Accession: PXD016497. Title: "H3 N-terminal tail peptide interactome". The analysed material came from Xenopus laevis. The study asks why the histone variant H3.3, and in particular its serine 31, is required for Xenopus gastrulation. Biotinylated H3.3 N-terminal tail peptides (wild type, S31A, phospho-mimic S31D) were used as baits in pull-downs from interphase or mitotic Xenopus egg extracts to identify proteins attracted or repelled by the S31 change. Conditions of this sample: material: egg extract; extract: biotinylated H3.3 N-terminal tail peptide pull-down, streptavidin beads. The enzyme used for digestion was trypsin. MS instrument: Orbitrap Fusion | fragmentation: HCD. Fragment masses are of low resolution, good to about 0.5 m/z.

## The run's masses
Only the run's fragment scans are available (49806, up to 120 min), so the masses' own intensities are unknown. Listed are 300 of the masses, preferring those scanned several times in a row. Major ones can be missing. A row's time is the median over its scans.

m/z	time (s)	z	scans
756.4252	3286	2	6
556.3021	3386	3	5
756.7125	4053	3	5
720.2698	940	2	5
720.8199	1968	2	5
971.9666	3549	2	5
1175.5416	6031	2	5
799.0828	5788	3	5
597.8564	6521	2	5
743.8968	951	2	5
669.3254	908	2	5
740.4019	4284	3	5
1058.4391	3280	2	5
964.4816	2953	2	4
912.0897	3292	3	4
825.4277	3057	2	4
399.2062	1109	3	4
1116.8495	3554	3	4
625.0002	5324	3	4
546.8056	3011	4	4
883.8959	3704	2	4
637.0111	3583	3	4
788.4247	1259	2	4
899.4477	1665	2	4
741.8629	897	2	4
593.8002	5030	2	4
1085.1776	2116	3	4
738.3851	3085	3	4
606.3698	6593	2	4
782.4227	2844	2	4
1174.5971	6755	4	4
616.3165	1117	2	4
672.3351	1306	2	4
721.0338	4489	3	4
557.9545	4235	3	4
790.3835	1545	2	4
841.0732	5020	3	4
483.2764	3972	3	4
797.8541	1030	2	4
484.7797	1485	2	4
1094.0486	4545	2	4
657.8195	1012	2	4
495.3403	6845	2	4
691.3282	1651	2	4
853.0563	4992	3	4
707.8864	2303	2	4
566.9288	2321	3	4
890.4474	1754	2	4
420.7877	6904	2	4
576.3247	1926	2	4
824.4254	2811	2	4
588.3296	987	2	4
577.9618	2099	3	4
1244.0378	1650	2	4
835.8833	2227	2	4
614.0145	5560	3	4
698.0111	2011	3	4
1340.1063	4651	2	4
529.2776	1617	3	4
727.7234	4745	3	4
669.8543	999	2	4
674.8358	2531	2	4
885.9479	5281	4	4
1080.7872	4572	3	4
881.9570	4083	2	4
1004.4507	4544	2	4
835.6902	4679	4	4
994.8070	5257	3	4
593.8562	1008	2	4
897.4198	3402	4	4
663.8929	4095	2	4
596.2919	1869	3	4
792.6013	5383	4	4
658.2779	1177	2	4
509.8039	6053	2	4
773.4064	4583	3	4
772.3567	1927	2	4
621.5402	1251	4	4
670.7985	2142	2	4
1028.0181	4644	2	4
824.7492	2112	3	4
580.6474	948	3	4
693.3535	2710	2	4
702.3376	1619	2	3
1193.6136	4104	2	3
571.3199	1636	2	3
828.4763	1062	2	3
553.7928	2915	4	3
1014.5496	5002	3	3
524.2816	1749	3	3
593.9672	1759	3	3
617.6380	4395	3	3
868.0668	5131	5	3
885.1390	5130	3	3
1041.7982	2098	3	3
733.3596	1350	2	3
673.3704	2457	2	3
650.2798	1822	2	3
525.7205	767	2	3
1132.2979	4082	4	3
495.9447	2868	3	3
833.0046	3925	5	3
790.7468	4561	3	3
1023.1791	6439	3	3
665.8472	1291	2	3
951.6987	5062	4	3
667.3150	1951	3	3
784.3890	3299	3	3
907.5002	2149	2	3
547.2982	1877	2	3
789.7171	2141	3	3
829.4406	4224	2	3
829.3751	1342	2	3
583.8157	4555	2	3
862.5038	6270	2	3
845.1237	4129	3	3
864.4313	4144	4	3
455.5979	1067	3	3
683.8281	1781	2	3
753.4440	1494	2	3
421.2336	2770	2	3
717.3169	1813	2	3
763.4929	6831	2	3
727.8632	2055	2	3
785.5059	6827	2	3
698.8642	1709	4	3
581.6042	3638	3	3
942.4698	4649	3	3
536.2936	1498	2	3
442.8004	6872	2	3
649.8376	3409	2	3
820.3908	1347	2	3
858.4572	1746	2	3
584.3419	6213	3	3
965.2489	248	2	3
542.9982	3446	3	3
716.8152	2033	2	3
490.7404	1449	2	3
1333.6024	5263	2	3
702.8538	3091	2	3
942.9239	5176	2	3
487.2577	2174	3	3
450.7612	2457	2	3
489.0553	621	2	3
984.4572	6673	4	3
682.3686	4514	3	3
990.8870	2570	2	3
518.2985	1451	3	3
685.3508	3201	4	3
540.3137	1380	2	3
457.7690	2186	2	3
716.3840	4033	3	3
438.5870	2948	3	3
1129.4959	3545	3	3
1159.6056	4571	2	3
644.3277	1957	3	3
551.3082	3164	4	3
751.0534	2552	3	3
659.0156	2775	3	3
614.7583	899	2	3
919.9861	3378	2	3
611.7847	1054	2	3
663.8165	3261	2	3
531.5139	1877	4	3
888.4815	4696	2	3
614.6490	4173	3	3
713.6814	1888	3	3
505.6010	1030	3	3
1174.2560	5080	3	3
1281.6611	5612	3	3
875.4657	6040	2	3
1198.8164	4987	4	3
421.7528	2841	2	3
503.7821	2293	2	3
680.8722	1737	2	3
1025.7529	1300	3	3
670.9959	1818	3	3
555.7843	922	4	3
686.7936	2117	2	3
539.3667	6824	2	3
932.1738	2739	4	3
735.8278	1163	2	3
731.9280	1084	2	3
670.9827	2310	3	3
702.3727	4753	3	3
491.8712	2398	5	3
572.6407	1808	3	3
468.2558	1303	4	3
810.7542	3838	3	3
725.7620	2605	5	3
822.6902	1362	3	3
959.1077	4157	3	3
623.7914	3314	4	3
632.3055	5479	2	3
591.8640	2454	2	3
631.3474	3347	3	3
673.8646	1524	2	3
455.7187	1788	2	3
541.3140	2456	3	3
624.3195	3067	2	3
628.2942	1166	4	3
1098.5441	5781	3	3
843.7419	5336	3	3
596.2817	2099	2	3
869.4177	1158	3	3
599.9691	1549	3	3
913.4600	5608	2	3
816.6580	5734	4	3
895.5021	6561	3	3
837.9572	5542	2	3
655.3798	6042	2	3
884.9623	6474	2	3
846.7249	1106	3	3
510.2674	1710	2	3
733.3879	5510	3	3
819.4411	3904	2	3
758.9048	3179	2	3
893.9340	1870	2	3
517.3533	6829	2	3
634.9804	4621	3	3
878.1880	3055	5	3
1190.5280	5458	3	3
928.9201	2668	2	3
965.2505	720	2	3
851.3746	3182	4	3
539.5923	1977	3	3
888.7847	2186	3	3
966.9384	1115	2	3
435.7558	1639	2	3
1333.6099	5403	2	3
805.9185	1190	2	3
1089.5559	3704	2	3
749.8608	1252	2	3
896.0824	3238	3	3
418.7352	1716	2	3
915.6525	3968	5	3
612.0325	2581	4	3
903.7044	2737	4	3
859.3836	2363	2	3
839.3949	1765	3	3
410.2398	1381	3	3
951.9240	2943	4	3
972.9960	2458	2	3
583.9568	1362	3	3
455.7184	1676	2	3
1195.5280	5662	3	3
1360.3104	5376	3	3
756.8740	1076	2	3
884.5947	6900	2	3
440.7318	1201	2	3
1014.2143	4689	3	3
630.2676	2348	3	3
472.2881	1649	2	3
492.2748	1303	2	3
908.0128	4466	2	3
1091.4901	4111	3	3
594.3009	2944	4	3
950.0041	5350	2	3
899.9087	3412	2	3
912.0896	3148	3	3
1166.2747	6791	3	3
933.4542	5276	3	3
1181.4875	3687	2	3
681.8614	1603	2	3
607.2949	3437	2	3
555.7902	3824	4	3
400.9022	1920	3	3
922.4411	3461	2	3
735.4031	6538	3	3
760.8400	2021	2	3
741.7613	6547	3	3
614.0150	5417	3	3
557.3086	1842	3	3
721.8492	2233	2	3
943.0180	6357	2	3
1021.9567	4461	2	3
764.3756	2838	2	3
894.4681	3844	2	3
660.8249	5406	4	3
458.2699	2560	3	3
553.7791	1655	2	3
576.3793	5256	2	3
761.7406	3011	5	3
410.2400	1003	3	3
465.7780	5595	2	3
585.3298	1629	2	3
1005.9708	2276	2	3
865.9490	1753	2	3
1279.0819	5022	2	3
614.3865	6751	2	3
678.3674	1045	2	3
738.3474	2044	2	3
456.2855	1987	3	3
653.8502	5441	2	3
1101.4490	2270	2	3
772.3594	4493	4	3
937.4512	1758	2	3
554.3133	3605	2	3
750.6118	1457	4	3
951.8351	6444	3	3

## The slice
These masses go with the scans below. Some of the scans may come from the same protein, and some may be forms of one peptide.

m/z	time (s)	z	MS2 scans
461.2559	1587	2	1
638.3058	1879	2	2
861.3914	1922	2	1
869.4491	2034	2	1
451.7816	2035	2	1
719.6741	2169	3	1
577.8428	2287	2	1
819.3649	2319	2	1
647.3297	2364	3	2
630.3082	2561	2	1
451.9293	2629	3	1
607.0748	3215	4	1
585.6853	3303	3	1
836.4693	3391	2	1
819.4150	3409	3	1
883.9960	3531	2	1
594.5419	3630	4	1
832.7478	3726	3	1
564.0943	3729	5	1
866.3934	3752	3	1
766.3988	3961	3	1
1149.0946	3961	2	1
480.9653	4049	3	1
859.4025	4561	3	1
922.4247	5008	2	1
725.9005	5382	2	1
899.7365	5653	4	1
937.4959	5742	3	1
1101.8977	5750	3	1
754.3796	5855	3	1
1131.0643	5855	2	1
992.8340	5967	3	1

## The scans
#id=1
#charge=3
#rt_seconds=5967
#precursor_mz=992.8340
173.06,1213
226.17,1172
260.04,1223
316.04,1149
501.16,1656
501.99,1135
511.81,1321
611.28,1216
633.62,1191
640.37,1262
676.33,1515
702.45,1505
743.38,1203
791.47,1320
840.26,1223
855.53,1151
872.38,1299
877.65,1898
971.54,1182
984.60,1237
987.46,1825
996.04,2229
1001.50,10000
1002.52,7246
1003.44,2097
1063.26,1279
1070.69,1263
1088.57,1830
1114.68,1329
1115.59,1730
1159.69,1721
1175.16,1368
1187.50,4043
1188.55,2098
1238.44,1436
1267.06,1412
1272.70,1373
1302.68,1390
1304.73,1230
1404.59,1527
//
Putative IDs:
1. LRLEQDMTTVDTGDEGTIPLDMATLLK (prob. 90%)
From: DNA helicase (LOC108710927, A0A8J0UQA8)
Annotated peaks: {"y2": 260.04, "b5": 640.37, "y6": 676.33, "b12²⁺": 702.45, "y7": 791.47, "b16-H2O²⁺": 872.38, "y9-NH3": 984.60, "b8": 987.46, "y9": 1001.50, "y9 13C": 1002.52, "b9": 1088.57, "y10": 1114.68, "b10": 1187.50, "b10 13C": 1188.55, "y12": 1272.70, "b11 or b24²⁺": 1302.68}

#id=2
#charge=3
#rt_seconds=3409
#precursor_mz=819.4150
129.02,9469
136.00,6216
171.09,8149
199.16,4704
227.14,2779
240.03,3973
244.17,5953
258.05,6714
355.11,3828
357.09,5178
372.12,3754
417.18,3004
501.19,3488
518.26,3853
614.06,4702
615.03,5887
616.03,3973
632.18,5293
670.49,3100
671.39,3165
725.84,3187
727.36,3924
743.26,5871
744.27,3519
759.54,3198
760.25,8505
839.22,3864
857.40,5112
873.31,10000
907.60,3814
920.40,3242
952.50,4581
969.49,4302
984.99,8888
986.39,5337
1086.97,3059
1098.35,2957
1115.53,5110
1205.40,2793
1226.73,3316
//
Putative IDs:
1. VVSSQNELLDQQELLQNNQEK (prob. 99%)
From: Protein brambleberry isoform X1 (XB5759208.L, A0A8J1L072)
Annotated peaks: {"y1-H2O": 129.02, "a2": 171.09, "b2": 199.16, "a3": 258.05, "b4-H2O": 355.11, "b5": 501.19, "y4": 518.26, "y5": 632.18, "b12²⁺": 671.39, "y6": 760.25, "b8 or y14²⁺": 857.40, "y7": 873.31, "y8": 986.39, "y9-NH3": 1098.35, "y9": 1115.53}

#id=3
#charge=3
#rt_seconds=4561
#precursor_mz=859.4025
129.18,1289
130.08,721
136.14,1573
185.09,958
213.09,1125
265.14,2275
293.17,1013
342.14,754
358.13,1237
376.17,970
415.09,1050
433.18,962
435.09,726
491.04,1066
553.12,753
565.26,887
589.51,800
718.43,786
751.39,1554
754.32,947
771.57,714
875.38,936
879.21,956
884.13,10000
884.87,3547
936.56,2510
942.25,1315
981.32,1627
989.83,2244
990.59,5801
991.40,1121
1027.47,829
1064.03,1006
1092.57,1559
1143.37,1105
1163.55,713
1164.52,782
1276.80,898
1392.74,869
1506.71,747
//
Putative IDs:
1. EYTGFPDPYDDLNLGKGEGVAYR (prob. 99%)
From: Myoferlin isoform X1 (myof.L, A0A8J0T9Y7)
Annotated peaks: {"imm(Y)": 136.14, "a2": 265.14, "b2": 293.17, "b3-H2O or y7²⁺": 376.17, "b4-H2O": 433.18, "y5": 565.26, "y7": 751.39, "y14²⁺": 754.32, "y16²⁺": 884.13, "y9": 936.56, "b17²⁺": 942.25, "y18²⁺": 989.83, "y11": 1163.55, "y12": 1276.80, "y14": 1506.71}

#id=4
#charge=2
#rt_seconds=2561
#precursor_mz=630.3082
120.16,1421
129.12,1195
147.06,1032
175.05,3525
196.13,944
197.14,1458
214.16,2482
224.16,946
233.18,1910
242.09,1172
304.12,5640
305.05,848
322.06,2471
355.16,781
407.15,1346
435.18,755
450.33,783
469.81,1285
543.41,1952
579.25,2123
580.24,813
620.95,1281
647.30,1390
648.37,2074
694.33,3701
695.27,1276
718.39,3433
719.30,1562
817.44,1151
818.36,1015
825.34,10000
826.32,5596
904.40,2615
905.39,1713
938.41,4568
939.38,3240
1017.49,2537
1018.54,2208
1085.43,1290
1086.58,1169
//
Putative IDs:
1. SSFIMDEFKR (prob. 99%)
From: Elongation factor 1-gamma-A (eef1g-a, P26642) (or a close relative)
Annotated peaks: {"imm(F)": 120.16, "a2": 147.06, "y1 or b2": 175.05, "b3-H2O": 304.12, "b3": 322.06, "a4": 407.15, "b4": 435.18, "y3": 450.33, "y7²⁺": 469.81, "y8²⁺ or b9²⁺": 543.41, "y4": 579.25, "y4 13C": 580.24, "y5": 694.33, "y5 13C": 695.27, "y6": 825.34, "y6 13C": 826.32, "y7": 938.41, "y7 13C": 939.38, "b9 or y8": 1085.43}

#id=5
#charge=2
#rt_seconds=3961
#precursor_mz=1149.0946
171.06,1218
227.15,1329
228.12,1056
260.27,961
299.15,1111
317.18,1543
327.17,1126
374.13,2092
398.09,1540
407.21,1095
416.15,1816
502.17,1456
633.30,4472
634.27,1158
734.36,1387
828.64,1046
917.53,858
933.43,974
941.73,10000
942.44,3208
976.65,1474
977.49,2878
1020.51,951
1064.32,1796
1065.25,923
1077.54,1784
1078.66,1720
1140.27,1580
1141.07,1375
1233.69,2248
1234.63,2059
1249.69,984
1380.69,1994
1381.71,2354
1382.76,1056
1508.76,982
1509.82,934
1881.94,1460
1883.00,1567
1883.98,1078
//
Putative IDs:
1. VASSAPEFQFGVTNKTPEFLK (prob. 99%)
From: Elongation factor 1-gamma-A (eef1g-a, P26642)
Annotated peaks: {"b2": 171.06, "y2": 260.27, "a4": 317.18, "b4-H2O": 327.17, "b5-H2O": 398.09, "y3": 407.21, "b5": 416.15, "y5": 633.30, "y5 13C": 634.27, "y6": 734.36, "y14²⁺": 828.64, "b9": 917.53, "y16²⁺": 941.73, "y17²⁺": 977.49, "y18²⁺": 1020.51, "b10 or y19²⁺": 1064.32, "y9": 1077.54, "p-H2O²⁺": 1140.27, "y11": 1233.69, "y11 13C": 1234.63, "y12": 1380.69, "y13": 1508.76, "y13 13C": 1509.82, "y16": 1881.94, "y16 13C": 1883.00}

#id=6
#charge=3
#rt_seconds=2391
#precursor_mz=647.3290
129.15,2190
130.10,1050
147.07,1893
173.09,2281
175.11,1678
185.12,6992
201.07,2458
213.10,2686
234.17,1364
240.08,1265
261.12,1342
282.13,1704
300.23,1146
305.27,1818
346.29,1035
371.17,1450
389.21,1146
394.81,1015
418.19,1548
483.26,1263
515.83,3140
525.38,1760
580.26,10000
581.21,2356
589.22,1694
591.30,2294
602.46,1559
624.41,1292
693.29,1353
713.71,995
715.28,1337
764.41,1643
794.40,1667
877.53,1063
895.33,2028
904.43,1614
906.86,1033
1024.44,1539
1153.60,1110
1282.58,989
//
Putative IDs:
1. VISLSSAEEETTLPHNGR (prob. 99%)
From: Nucleoporin 88kDa L homeolog (nup88.L, Q4KLQ6)
Annotated peaks: {"y1": 175.11, "a2": 185.12, "b2": 213.10, "b3-H2O": 282.13, "b3": 300.23, "y4": 483.26, "y5": 580.26, "y5 13C": 581.21, "b12²⁺": 624.41, "y6": 693.29, "y14²⁺": 764.41, "y7": 794.40, "y8": 895.33, "y9": 1024.44, "y10": 1153.60, "y11": 1282.58}

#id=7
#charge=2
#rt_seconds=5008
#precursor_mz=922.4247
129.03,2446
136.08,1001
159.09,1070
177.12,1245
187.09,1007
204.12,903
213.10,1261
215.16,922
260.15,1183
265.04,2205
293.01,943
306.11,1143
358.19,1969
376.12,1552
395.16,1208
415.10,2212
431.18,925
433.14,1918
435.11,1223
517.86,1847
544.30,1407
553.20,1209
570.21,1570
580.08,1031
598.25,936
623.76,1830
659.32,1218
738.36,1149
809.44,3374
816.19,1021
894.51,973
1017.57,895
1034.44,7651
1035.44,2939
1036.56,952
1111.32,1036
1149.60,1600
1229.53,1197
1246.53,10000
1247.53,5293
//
Compared with scan 3, the neutral mass is about 732.35 Da lighter. The peaks in common include scan 3's b2. Shifted by that mass, divided by the ion's charge: that scan's y9 to 204.12 (y2 here), y11 to 431.18 (y4 here), y12 to 544.30 (y5 here), y16²⁺ to 517.86 (y9²⁺ here), y18²⁺ to 623.76 (y11²⁺ here).
Putative IDs:
1. EYTGFPDPYDDLNLGK (prob. 99%)
From: Myoferlin isoform X1 (myof.L, A0A8J0T9Y7)
Annotated peaks: {"y1-H2O": 129.03, "imm(Y)": 136.08, "y2-NH3": 187.09, "y2": 204.12, "a2": 265.04, "b2": 293.01, "b3-H2O": 376.12, "y4": 431.18, "b4-H2O": 433.14, "y9²⁺": 517.86, "y5": 544.30, "a5": 570.21, "b5": 598.25, "y11²⁺": 623.76, "y6": 659.32, "y9": 1034.44, "y9 13C": 1035.44, "y10": 1149.60, "y11-NH3": 1229.53, "y11": 1246.53, "y11 13C": 1247.53}

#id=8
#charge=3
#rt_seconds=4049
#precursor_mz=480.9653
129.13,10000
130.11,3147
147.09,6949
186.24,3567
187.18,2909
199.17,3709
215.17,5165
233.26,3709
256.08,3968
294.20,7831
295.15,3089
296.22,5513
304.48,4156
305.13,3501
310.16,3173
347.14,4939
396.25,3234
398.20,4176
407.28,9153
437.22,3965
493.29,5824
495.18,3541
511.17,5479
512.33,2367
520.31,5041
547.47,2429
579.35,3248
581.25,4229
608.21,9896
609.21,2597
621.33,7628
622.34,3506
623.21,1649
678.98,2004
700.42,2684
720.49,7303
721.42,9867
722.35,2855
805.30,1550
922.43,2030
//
Putative IDs:
1. LGKPDPIVTIIFK (prob. 99%)
From: Myoferlin isoform X1 (myof.L, A0A8J0T9Y7)
Annotated peaks: {"y1": 147.09, "b5²⁺": 256.08, "y2": 294.20, "b6²⁺": 305.13, "b4": 396.25, "y3": 407.28, "b5-H2O": 493.29, "b5": 511.17, "b5 13C": 512.33, "y4": 520.31, "y5": 621.33, "y5 13C": 622.34, "y6": 720.49, "b7": 721.42, "b7 13C": 722.35}

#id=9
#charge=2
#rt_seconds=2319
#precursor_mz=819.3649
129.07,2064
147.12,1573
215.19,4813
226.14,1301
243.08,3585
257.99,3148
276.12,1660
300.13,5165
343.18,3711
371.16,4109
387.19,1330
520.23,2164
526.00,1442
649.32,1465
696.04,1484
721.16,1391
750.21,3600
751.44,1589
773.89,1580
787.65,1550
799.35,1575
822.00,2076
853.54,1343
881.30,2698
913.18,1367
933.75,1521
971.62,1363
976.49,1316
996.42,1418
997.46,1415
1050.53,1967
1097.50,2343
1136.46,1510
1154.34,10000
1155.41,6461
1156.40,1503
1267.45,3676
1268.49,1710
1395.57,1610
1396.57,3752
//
Putative IDs:
1. LEGALGTDMTEDEEK (prob. 99%)
From: Myoferlin isoform X1 (myof.L, A0A8J0T9Y7)
Annotated peaks: {"y1-H2O": 129.07, "y1": 147.12, "a2": 215.19, "b2": 243.08, "y2": 276.12, "b3": 300.13, "a4": 343.18, "b4": 371.16, "y3-H2O": 387.19, "y4": 520.23, "y5": 649.32, "y6": 750.21, "y7": 881.30, "y8": 996.42, "y9": 1097.50, "y10-H2O": 1136.46, "y10": 1154.34, "y10 13C": 1155.41, "y11": 1267.45, "y11 13C": 1268.49, "y13": 1395.57}

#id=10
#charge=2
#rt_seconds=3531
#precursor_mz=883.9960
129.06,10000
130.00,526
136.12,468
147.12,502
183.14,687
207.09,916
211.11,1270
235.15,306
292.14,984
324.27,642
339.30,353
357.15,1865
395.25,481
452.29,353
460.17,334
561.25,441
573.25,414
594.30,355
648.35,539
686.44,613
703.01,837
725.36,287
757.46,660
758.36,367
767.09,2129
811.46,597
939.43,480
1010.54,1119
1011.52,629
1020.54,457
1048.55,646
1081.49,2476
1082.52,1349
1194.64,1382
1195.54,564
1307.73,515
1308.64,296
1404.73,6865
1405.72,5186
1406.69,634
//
Putative IDs:
1. AYKPLIAAQYSGFPIK (prob. 99%)
From: Elongation factor 1-gamma-A (eef1g-a, P26642)
Annotated peaks: {"y1-H2O": 129.06, "imm(Y)": 136.12, "y1": 147.12, "a2": 207.09, "b2": 235.15, "y3-H2O": 339.30, "y3": 357.15, "b4": 460.17, "y5": 561.25, "b5": 573.25, "y6": 648.35, "b6": 686.44, "y13²⁺": 703.01, "b7": 757.46, "b7 13C": 758.36, "y14²⁺": 767.09, "y9": 1010.54, "y9 13C": 1011.52, "y10": 1081.49, "y10 13C": 1082.52, "y11": 1194.64, "y11 13C": 1195.54, "y12": 1307.73, "y12 13C": 1308.64, "y13": 1404.73, "y13 13C": 1405.72}

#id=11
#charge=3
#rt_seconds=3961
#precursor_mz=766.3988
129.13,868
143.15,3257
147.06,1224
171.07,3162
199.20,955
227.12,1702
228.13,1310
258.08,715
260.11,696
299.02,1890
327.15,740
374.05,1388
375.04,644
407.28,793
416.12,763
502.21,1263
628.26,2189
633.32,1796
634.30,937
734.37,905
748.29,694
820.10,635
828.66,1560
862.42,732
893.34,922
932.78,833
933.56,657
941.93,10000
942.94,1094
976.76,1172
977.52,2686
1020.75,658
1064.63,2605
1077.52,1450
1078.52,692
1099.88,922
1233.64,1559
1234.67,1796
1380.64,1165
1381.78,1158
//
The same neutral mass as scan 5, in a different charge state and at about the same time. The peaks in common include scan 5's y5, y6, y9, y11, y12, y14²⁺, y16²⁺ and y18²⁺.
Putative IDs:
1. VASSAPEFQFGVTNKTPEFLK (prob. 99%)
From: Elongation factor 1-gamma-A (eef1g-a, P26642)
Annotated peaks: {"y1-H2O": 129.13, "a2": 143.15, "y1": 147.06, "b2": 171.07, "b3": 258.08, "y2": 260.11, "b4-H2O": 327.15, "y3": 407.28, "b5": 416.12, "y16³⁺": 628.26, "y5": 633.32, "y5 13C": 634.30, "y6": 734.37, "y14²⁺": 828.66, "y7": 862.42, "y15²⁺": 893.34, "y16²⁺": 941.93, "y17²⁺": 976.76, "y18²⁺": 1020.75, "y9": 1077.52, "y9 13C": 1078.52, "y20²⁺": 1099.88, "y11": 1233.64, "y12": 1380.64, "y12 13C": 1381.78}

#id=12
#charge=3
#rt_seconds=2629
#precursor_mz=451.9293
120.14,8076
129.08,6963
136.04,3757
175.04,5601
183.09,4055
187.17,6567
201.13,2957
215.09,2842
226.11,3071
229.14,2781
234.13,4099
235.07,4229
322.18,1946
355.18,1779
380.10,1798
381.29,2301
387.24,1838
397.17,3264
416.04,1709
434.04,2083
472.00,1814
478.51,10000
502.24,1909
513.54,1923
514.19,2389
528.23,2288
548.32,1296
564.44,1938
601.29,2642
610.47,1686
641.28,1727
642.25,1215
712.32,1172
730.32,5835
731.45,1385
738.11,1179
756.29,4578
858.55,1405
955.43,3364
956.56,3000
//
Putative IDs:
1. IDVAPKEVDVLR (prob. 99%)
From: separase (espl1.S, A0A1L8HA79)
Annotated peaks: {"y1": 175.04, "a2": 201.13, "b2": 229.14, "y3": 387.24, "y8²⁺": 478.51, "y4": 502.24, "y9²⁺": 514.19, "y5": 601.29, "y6-H2O": 712.32, "y6": 730.32, "y6 13C": 731.45, "y7": 858.55, "y8": 955.43}

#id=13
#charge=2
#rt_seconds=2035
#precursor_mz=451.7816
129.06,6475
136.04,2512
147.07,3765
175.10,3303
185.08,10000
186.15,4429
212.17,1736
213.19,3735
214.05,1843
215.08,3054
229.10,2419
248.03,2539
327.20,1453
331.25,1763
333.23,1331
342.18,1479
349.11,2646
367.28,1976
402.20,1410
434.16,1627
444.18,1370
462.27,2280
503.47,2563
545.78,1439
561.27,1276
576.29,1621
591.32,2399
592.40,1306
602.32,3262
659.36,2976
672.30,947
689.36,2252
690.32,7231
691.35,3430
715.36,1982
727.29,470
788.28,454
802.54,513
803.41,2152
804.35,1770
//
Putative IDs:
1. VLVELTTK (prob. 99%)
From: Myoferlin isoform X1 (myof.L, A0A8J0T9Y7)
Annotated peaks: {"y1-H2O": 129.06, "y1": 147.07, "a2": 185.08, "b2": 213.19, "y2": 248.03, "y3-H2O": 331.25, "y3": 349.11, "y7²⁺": 402.20, "y4": 462.27, "y5": 591.32, "y6-H2O": 672.30, "y6": 690.32, "y6 13C": 691.35, "y7": 803.41}

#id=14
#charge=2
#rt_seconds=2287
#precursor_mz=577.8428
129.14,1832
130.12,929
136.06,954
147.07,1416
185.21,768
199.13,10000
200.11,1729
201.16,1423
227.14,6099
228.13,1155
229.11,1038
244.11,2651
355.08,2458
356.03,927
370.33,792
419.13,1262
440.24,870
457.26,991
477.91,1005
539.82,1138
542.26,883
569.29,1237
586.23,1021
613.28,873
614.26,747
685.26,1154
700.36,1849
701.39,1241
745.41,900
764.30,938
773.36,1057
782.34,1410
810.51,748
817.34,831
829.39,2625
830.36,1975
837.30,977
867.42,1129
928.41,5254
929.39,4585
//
Putative IDs:
1. IIVESAANIPK (prob. 99%)
From: Myoferlin isoform X1 (myof.L, A0A8J0T9Y7)
Annotated peaks: {"y1-H2O": 129.14, "y1": 147.07, "a2": 199.13, "b2": 227.14, "y2": 244.11, "y5 or b5": 542.26, "y6 or b6": 613.28, "y7": 700.36, "y8": 829.39, "y9": 928.41}

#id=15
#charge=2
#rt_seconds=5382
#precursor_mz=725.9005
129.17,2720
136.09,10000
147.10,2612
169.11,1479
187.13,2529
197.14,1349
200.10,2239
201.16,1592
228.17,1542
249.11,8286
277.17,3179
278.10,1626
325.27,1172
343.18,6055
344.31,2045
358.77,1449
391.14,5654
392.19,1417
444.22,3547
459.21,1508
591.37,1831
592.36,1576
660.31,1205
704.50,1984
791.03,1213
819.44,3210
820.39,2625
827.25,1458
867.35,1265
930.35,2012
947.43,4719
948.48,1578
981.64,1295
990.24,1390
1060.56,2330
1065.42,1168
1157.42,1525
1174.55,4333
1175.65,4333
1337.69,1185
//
Putative IDs:
1. LYNLQDLFTPVK (prob. 99%)
From: Nucleoporin 88kDa L homeolog (nup88.L, Q4KLQ6)
Annotated peaks: {"imm(Y)": 136.09, "y1": 147.10, "y2-H2O": 228.17, "a2": 249.11, "b2": 277.17, "y3-H2O": 325.27, "y3": 343.18, "b3": 391.14, "b3 13C": 392.19, "y4": 444.22, "y5": 591.37, "y11-H2O²⁺": 660.31, "y6": 704.50, "y7": 819.44, "y8-NH3": 930.35, "y8": 947.43, "y8 13C": 948.48, "y9": 1060.56, "y10": 1174.55, "y11": 1337.69}

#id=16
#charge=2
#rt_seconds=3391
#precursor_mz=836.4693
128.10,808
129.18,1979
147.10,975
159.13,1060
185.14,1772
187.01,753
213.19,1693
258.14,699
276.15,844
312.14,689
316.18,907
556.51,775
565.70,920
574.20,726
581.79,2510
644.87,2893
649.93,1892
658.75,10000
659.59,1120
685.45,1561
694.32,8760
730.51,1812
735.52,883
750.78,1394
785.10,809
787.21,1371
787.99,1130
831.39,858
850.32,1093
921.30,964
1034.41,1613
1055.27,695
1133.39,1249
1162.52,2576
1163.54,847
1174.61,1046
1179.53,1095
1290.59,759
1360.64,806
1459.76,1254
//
Putative IDs:
1. VIVWNTKDVILDEK (prob. 99%)
From: Myoferlin isoform X1 (myof.L, A0A8J0T9Y7)
Annotated peaks: {"y1-H2O": 129.18, "y1": 147.10, "imm(W)": 159.13, "a2": 185.14, "b2": 213.19, "y2-H2O": 258.14, "y2": 276.15, "b3": 312.14, "a6": 685.45, "y12²⁺": 730.51, "y13²⁺": 787.21, "y7": 831.39, "y10": 1174.61, "y11": 1360.64, "y12": 1459.76}

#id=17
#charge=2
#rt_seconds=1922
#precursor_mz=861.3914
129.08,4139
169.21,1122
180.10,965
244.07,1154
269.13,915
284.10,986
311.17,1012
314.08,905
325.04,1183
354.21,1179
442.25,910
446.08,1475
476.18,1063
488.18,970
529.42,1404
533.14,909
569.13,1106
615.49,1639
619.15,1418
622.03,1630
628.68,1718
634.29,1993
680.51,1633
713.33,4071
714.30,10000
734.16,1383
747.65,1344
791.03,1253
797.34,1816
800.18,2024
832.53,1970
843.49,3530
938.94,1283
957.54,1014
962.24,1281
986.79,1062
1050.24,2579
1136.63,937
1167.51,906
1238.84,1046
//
Putative IDs: not identified

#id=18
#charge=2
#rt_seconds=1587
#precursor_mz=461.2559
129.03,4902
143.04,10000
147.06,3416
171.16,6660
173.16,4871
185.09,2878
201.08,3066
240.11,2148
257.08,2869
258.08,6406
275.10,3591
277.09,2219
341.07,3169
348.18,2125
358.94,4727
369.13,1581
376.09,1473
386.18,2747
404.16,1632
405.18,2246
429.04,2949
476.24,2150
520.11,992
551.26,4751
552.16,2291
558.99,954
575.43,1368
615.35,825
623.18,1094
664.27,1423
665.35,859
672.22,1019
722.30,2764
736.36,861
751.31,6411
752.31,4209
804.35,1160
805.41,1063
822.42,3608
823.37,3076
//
Putative IDs:
1. VASLFEQK (prob. 99%)
From: Myoferlin isoform X1 (myof.L, A0A8J0T9Y7)
Annotated peaks: {"y1-H2O": 129.03, "a2": 143.04, "y1": 147.06, "b2": 171.16, "b3-H2O": 240.11, "y2-H2O": 257.08, "b3": 258.08, "y2": 275.10, "y6²⁺": 376.09, "y3-H2O": 386.18, "y3": 404.16, "y4": 551.26, "y4 13C": 552.16, "y5": 664.27, "y6": 751.31, "y7-H2O": 804.35, "y7": 822.42}

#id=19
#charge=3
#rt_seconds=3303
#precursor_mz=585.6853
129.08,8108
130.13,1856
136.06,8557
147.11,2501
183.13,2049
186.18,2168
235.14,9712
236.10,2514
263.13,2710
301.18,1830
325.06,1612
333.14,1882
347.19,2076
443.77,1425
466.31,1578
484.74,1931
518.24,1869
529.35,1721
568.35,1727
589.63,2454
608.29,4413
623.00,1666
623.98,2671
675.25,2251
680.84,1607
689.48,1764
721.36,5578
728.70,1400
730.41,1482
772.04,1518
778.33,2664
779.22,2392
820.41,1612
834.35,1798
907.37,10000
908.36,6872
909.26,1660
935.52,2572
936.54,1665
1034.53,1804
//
Relative to scan 8, the neutral mass is about 314.16 Da heavier. Shared peaks include scan 8's y1. Moved by the same mass: that scan's y4 to 834.35 (y7 here), y5 to 935.52 (y8 here).
Putative IDs:
1. LGKPDPIVTIIFKGEK (prob. 99%)
From: Myoferlin isoform X1 (myof.L, A0A8J0T9Y7)
Annotated peaks: {"y1-H2O": 129.08, "y1": 147.11, "y3": 333.14, "y9²⁺ or b10²⁺": 518.24, "y5 or b6": 608.29, "y11²⁺": 623.00, "y12²⁺": 680.84, "y6 or b7": 721.36, "b8": 820.41, "y7": 834.35, "y8": 935.52, "y8 13C": 936.54, "y9 or b10": 1034.53}

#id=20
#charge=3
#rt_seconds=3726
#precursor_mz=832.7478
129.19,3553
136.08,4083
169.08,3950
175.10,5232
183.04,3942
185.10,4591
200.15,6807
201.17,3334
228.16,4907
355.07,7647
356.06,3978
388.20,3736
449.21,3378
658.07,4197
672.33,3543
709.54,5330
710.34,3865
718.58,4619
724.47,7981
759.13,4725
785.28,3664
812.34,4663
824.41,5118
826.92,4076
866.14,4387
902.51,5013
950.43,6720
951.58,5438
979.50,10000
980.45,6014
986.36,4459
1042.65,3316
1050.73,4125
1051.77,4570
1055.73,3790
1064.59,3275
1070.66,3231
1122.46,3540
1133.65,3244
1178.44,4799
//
Putative IDs:
1. (ac)-AAGEHWQSALSEHALFSSLKER (prob. 90%)
From: Nucleoporin 88kDa L homeolog (nup88.L, Q4KLQ6)
Annotated peaks: {"y1": 175.10, "b2": 185.10, "y18³⁺": 709.54, "y13²⁺": 759.13, "p-H2O³⁺": 826.92, "y8": 979.50, "y9": 1050.73}

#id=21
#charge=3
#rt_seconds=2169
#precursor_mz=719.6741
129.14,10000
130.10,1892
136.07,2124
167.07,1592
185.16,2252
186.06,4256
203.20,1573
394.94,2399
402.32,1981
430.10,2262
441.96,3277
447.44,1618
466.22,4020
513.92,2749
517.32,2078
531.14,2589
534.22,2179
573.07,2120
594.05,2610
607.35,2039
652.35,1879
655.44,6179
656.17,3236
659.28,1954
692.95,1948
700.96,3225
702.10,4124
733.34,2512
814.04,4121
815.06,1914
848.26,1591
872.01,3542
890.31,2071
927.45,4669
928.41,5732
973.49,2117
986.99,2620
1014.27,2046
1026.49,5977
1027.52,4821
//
Putative IDs:
1. GKTEDSDDPSVVGEFKGSFR (prob. 90%)
From: Myoferlin isoform X1 (myof.L, A0A8J0T9Y7)
Annotated peaks: {"b2": 186.06, "y4": 466.22, "y9²⁺ or y14³⁺": 513.92, "b5": 531.14, "y12²⁺": 655.44, "y19³⁺": 700.96, "b7": 733.34, "y15²⁺": 814.04, "b8": 848.26, "y8": 927.45, "y9": 1026.49, "y9 13C": 1027.52}

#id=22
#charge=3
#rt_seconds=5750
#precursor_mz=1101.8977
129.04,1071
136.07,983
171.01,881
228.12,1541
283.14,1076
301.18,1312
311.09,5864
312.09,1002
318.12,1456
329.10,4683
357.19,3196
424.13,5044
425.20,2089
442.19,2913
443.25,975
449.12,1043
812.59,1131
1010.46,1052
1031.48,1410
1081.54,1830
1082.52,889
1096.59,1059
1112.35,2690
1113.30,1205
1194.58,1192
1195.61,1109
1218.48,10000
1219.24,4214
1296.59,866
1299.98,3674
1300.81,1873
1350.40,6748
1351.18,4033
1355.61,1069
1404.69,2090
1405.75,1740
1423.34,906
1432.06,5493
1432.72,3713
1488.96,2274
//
Against scan 10, the neutral mass is about 1536.69 Da heavier. The peaks in common include that scan's y3, y9, y10, y11 and y13.
Putative IDs:
1. (ac)-AGGTLYTYPDNWRAYKPLIAAQYSGFPIK (prob. 99%)
From: Elongation factor 1-gamma-A (eef1g-a, P26642)
Annotated peaks: {"y1-H2O": 129.04, "imm(Y)": 136.07, "b2": 171.01, "b3": 228.12, "a4": 301.18, "b4-H2O": 311.09, "b4": 329.10, "y3": 357.19, "b5-H2O": 424.13, "b5": 442.19, "b5 13C": 443.25, "y21³⁺": 812.59, "y9": 1010.46, "y10": 1081.54, "y10 13C": 1082.52, "y19²⁺ or b19²⁺": 1112.35, "y11": 1194.58, "y11 13C": 1195.61, "y21²⁺": 1218.48, "y22²⁺": 1299.98, "y23²⁺": 1350.40, "y13": 1404.69, "y13 13C": 1405.75, "y24²⁺": 1432.06}

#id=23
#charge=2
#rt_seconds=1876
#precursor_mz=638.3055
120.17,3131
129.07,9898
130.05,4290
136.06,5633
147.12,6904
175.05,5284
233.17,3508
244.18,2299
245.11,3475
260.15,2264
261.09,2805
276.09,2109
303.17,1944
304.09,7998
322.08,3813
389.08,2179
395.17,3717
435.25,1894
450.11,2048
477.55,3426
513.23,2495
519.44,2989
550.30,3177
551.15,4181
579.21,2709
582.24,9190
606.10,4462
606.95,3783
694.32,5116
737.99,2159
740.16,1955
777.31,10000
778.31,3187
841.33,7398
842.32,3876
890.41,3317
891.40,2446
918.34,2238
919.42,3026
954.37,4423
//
Relative to scan 4, this peptide measures about 15.99 Da heavier. The peaks in common include that scan's b3, b4, y3, y4 and y5. Moved by the same mass: that scan's y6 to 841.33, y7 to 954.37.
Putative IDs:
1. SSFIM(ox)DEFKR (prob. 99%)
From: Elongation factor 1-gamma-A (eef1g-a, P26642) (or a close relative)
Annotated peaks: {"imm(F)": 120.17, "a2": 147.12, "y1 or b2": 175.05, "y2": 303.17, "b3-H2O": 304.09, "b3": 322.08, "b4": 435.25, "y3": 450.11, "y8²⁺ or b9²⁺": 551.15, "y4": 579.21, "b5": 582.24, "y5": 694.32, "y6": 841.33, "y6 13C": 842.32, "y7": 954.37}

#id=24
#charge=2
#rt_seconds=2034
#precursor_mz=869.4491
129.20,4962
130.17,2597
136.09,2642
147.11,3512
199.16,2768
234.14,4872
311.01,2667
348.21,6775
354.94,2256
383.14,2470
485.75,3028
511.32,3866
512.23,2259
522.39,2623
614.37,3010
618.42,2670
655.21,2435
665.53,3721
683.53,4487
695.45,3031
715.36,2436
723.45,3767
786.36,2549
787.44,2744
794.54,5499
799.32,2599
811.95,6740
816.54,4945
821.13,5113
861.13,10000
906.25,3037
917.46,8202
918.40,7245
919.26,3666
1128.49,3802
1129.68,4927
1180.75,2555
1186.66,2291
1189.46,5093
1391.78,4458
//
Putative IDs:
1. RGFQEVVTPNVYNSK (prob. 99%)
From: threonine--tRNA ligase (XELAEV_18008384mg, A0A974I5X7)
Annotated peaks: {"a1 or y1-H2O": 129.20, "imm(Y)": 136.09, "y1": 147.11, "y2": 234.14, "y3": 348.21, "y4": 511.32, "b11²⁺": 614.37, "b5": 618.42, "b14-H2O²⁺": 787.44, "b7-NH3": 799.32, "b7": 816.54, "b8": 917.46, "b10": 1128.49}

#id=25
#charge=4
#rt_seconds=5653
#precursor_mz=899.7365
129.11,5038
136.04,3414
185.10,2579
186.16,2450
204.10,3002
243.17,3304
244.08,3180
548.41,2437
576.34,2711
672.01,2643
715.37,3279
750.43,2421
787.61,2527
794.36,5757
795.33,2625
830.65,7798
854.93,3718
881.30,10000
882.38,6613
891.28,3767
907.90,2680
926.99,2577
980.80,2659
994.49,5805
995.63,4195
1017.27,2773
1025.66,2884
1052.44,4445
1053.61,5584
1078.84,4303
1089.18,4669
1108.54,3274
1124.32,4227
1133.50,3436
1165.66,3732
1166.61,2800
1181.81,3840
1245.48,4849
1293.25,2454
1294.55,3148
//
Putative IDs:
1. LTSSPPRDVVIEVDDTKPLLANQLLSSMSTAIGK (prob. 90%)
From: a variant or close relative of Myoferlin isoform X1 (myof.L, A0A8J0T9Y7)
Annotated peaks: {"y1-H2O": 129.11, "y2": 204.10, "y6": 576.34, "y8": 794.36, "y8 13C": 795.33, "b23³⁺": 830.65, "y9": 881.30, "y9 13C": 882.38, "b17²⁺": 926.99, "y10": 994.49, "y10 13C": 995.63, "b10": 1052.44, "b21²⁺": 1124.32, "b11": 1165.66, "b11 13C": 1166.61, "b23²⁺": 1245.48, "b12": 1294.55}

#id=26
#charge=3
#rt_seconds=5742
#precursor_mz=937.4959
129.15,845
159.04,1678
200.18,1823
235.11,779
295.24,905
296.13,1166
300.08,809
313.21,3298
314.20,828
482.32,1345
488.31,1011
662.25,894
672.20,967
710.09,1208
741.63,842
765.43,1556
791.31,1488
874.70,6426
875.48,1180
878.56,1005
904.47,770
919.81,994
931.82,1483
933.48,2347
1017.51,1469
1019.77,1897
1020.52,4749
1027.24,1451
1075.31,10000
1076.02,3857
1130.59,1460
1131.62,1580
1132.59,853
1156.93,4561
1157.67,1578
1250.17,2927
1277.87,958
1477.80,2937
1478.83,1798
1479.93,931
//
Putative IDs:
1. QAIWYPSETQEPHLILLTSDSILR (prob. 90%)
From: a variant or close relative of Nucleoporin 88kDa L homeolog (nup88.L, Q4KLQ6)
Annotated peaks: {"imm(W)": 159.04, "b3-NH3": 296.13, "b3": 313.21, "y4": 488.31, "b5": 662.25, "y6-H2O": 672.20, "y7": 791.31, "y8": 904.47, "y9": 1017.51, "y19²⁺": 1075.31, "y10": 1130.59, "y20²⁺": 1156.93, "y13": 1477.80, "y13 13C": 1478.83}

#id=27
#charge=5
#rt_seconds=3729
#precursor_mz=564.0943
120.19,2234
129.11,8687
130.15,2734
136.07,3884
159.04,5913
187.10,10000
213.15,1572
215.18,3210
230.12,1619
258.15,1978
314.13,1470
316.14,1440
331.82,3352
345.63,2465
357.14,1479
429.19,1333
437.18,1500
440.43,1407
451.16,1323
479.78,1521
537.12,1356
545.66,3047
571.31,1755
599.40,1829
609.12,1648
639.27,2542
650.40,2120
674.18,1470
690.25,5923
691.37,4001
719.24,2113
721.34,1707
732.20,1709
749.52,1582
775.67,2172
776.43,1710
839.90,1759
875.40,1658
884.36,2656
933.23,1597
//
Putative IDs:
1. TLVKEYFAWEGEFKNVGKPFNQGK (prob. 90%)
From: Elongation factor 1-gamma-A (eef1g-a, P26642)
Annotated peaks: {"y1-H2O": 129.11, "imm(Y)": 136.07, "imm(W)": 159.04, "a2": 187.10, "b2": 215.18, "b3": 314.13, "y6²⁺": 345.63, "y4-NH3": 429.19, "b5": 571.31, "y6": 690.25, "y19³⁺": 749.52, "y14²⁺": 775.67, "y15²⁺": 839.90, "y8": 875.40, "y16²⁺": 933.23}

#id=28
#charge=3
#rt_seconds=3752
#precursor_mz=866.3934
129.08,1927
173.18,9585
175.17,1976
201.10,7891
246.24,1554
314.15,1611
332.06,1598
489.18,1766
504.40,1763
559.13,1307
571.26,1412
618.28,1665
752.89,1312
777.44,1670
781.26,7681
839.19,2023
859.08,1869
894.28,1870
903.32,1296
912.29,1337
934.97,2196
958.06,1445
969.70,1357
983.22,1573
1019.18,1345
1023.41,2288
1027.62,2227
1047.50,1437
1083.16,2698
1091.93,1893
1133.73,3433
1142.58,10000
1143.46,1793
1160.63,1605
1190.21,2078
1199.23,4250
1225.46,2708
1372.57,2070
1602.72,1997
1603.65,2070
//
Putative IDs:
1. SLLTEADAGHTEFSDEIYENEAR (prob. 99%)
From: Myoferlin isoform X1 (myof.L, A0A8J0T9Y7)
Annotated peaks: {"a2": 173.18, "y1": 175.17, "b2": 201.10, "y2": 246.24, "b3": 314.15, "y4": 489.18, "y5": 618.28, "y6": 781.26, "y7": 894.28, "y8": 1023.41, "y18²⁺": 1027.62, "y19²⁺": 1091.93, "y20²⁺": 1142.58, "y21-H2O²⁺": 1190.21, "y21²⁺": 1199.23, "y10": 1225.46, "y11 or b13": 1372.57, "y13": 1602.72, "y13 13C": 1603.65}

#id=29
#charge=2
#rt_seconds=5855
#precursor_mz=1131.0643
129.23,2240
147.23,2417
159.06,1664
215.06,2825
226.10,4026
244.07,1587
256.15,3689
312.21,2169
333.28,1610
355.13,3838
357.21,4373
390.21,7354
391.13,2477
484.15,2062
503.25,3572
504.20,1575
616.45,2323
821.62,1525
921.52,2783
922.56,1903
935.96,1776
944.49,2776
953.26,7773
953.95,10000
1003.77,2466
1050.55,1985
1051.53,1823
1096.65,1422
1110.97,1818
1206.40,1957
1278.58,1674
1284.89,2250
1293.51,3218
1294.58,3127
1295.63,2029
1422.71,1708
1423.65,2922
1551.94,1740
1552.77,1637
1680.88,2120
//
Putative IDs:
1. AALTPQEQEGWEYAALIGWK (prob. 99%)
From: Myoferlin isoform X1 (myof.L, A0A8J0T9Y7)
Annotated peaks: {"y1": 147.23, "imm(W)": 159.06, "b3": 256.15, "y2": 333.28, "b4": 357.21, "y3": 390.21, "y3 13C": 391.13, "y4": 503.25, "y4 13C": 504.20, "y5": 616.45, "y8": 921.52, "y8 13C": 922.56, "y16²⁺": 953.26, "y17²⁺": 1003.77, "y9": 1050.55, "y11": 1293.51, "y11 13C": 1294.58, "y12": 1422.71}

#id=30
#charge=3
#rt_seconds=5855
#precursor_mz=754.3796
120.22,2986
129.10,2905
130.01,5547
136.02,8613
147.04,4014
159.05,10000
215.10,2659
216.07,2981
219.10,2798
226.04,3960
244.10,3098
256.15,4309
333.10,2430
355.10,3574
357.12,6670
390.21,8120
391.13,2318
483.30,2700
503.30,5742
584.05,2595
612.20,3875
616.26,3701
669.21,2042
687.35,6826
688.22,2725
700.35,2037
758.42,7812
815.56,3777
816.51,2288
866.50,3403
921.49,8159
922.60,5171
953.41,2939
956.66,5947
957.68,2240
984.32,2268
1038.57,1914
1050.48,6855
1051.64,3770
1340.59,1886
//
Same neutral mass as scan 29, at another charge and at about the same time. Shared peaks include that scan's y1, y2, y3, y4, y5, y8, y9 and y16²⁺.
Putative IDs:
1. AALTPQEQEGWEYAALIGWK (prob. 99%)
From: Myoferlin isoform X1 (myof.L, A0A8J0T9Y7)
Annotated peaks: {"y1-NH3": 130.01, "imm(Y)": 136.02, "y1": 147.04, "imm(W)": 159.05, "b3": 256.15, "y2": 333.10, "b4": 357.12, "y3": 390.21, "y3 13C": 391.13, "y4": 503.30, "y5": 616.26, "y6": 687.35, "y6 13C": 688.22, "y7": 758.42, "y8": 921.49, "y8 13C": 922.60, "y16²⁺": 953.41, "y9": 1050.48, "y9 13C": 1051.64, "b12": 1340.59}

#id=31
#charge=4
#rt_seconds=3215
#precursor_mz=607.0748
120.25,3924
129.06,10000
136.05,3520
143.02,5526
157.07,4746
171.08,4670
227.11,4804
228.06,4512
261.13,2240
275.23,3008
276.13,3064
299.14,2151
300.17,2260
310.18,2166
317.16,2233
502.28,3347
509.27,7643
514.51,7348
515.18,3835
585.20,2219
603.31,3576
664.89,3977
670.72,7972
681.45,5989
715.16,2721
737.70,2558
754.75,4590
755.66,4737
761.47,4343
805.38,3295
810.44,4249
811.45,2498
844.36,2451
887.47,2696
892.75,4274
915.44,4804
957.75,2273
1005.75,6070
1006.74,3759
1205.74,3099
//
Compared with scan 5, the neutral mass is about 128.10 Da heavier. Shared peaks include that scan's b2. Moved by the same mass, divided by the ion's charge: that scan's y5 to 761.47 (y6 here), y9 to 1205.74 (y10 here), y14²⁺ to 892.75 (y15²⁺ here), y16²⁺ to 1005.75 (y17²⁺ here).
Putative IDs:
1. VASSAPEFQFGVTNKTPEFLKK (prob. 90%)
From: Elongation factor 1-gamma-A (eef1g-a, P26642)
Annotated peaks: {"imm(F)": 120.25, "y1-H2O": 129.06, "a2": 143.02, "b2": 171.08, "y2": 275.23, "a4": 317.16, "y17³⁺": 670.72, "y12²⁺": 681.45, "y6": 761.47, "y7-H2O": 844.36, "y15²⁺": 892.75, "y17²⁺": 1005.75, "y10": 1205.74}

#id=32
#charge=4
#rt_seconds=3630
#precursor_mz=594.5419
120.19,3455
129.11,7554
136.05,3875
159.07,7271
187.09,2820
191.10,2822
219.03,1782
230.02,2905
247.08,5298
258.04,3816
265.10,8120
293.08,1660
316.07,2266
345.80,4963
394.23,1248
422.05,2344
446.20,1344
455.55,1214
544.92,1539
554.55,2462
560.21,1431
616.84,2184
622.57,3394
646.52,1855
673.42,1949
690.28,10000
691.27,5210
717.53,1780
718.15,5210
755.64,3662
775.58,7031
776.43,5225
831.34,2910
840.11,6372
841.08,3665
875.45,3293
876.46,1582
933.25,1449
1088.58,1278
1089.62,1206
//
Against scan 27, this peptide measures about 441.30 Da lighter. Recurring here: that scan's y6, y6²⁺, y8, y14²⁺, y15²⁺ and y16²⁺.
Putative IDs:
1. EYFAWEGEFKNVGKPFNQGK (prob. 90%)
From: Elongation factor 1-gamma-A (eef1g-a, P26642)
Annotated peaks: {"imm(F)": 120.19, "y1-H2O": 129.11, "imm(Y)": 136.05, "imm(W)": 159.07, "y2-NH3": 187.09, "a2": 265.10, "b2": 293.08, "y6²⁺": 345.80, "b3-H2O": 422.05, "y4": 446.20, "y12³⁺": 455.55, "y10²⁺": 544.92, "y16³⁺": 622.57, "y6-NH3 or y12-H2O²⁺": 673.42, "y6": 690.28, "y6 13C": 691.27, "y14²⁺": 775.58, "y15²⁺": 840.11, "y8": 875.45, "y8 13C": 876.46, "y16²⁺": 933.25, "y10": 1088.58}

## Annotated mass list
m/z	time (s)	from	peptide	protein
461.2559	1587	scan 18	VASLFEQK	myof.L
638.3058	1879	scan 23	SSFIM(ox)DEFKR	eef1g-a (or a close relative)
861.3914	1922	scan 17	unknown	-
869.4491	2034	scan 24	RGFQEVVTPNVYNSK	threonine--tRNA ligase (A0A974I5X7)
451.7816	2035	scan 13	VLVELTTK	myof.L
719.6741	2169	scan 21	GKTEDSDDPSVVGEFKGSFR	myof.L
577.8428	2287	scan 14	IIVESAANIPK	myof.L
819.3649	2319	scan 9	LEGALGTDMTEDEEK	myof.L
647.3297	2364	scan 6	VISLSSAEEETTLPHNGR	nup88.L
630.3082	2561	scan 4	SSFIMDEFKR	eef1g-a (or a close relative)
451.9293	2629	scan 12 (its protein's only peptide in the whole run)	IDVAPKEVDVLR	espl1.S (rests on one peptide)
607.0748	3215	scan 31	VASSAPEFQFGVTNKTPEFLKK	eef1g-a
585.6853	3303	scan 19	LGKPDPIVTIIFKGEK	myof.L
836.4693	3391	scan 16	VIVWNTKDVILDEK	myof.L
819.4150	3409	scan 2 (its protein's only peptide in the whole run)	VVSSQNELLDQQELLQNNQEK	Protein brambleberry isoform X1 (A0A8J1L072) (rests on one peptide)
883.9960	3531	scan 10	AYKPLIAAQYSGFPIK	eef1g-a
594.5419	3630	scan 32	EYFAWEGEFKNVGKPFNQGK	eef1g-a
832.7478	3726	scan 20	(ac)-AAGEHWQSALSEHALFSSLKER	nup88.L
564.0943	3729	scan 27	TLVKEYFAWEGEFKNVGKPFNQGK	eef1g-a
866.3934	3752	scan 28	SLLTEADAGHTEFSDEIYENEAR	myof.L
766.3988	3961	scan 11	VASSAPEFQFGVTNKTPEFLK	eef1g-a
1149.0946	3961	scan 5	VASSAPEFQFGVTNKTPEFLK	eef1g-a
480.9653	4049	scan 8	LGKPDPIVTIIFK	myof.L
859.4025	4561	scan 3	EYTGFPDPYDDLNLGKGEGVAYR	myof.L
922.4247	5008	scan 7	EYTGFPDPYDDLNLGK	myof.L
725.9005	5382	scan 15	LYNLQDLFTPVK	nup88.L
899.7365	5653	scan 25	LTSSPPRDVVIEVDDTKPLLANQLLSSMSTAIGK	a variant or close relative of myof.L
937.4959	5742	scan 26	QAIWYPSETQEPHLILLTSDSILR	a variant or close relative of nup88.L
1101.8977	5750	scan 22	(ac)-AGGTLYTYPDNWRAYKPLIAAQYSGFPIK	eef1g-a
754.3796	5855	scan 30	AALTPQEQEGWEYAALIGWK	myof.L
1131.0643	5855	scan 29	AALTPQEQEGWEYAALIGWK	myof.L
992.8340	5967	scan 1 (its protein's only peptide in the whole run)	LRLEQDMTTVDTGDEGTIPLDMATLLK	DNA helicase (A0A8J0UQA8) (rests on one peptide)

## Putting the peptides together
- Scans 3, 7, 8, 9, 13, 14, 16, 18, 19, 21, 25, 28, 29 and 30: 13 peptides of Myoferlin isoform X1 (myof.L, A0A8J0T9Y7) or of its close relatives.
- Scans 4, 5, 10, 11, 22, 23, 27, 31 and 32: 7 peptides of Elongation factor 1-gamma-A (eef1g-a, P26642). These scans cover residues 2-52, 285-294 and 410-433 of its 436 residues. 1 of the peptides could also come from a close relative.
- Scans 6, 15, 20 and 26: 4 peptides of Nucleoporin 88kDa L homeolog (nup88.L, Q4KLQ6) or of its close relatives.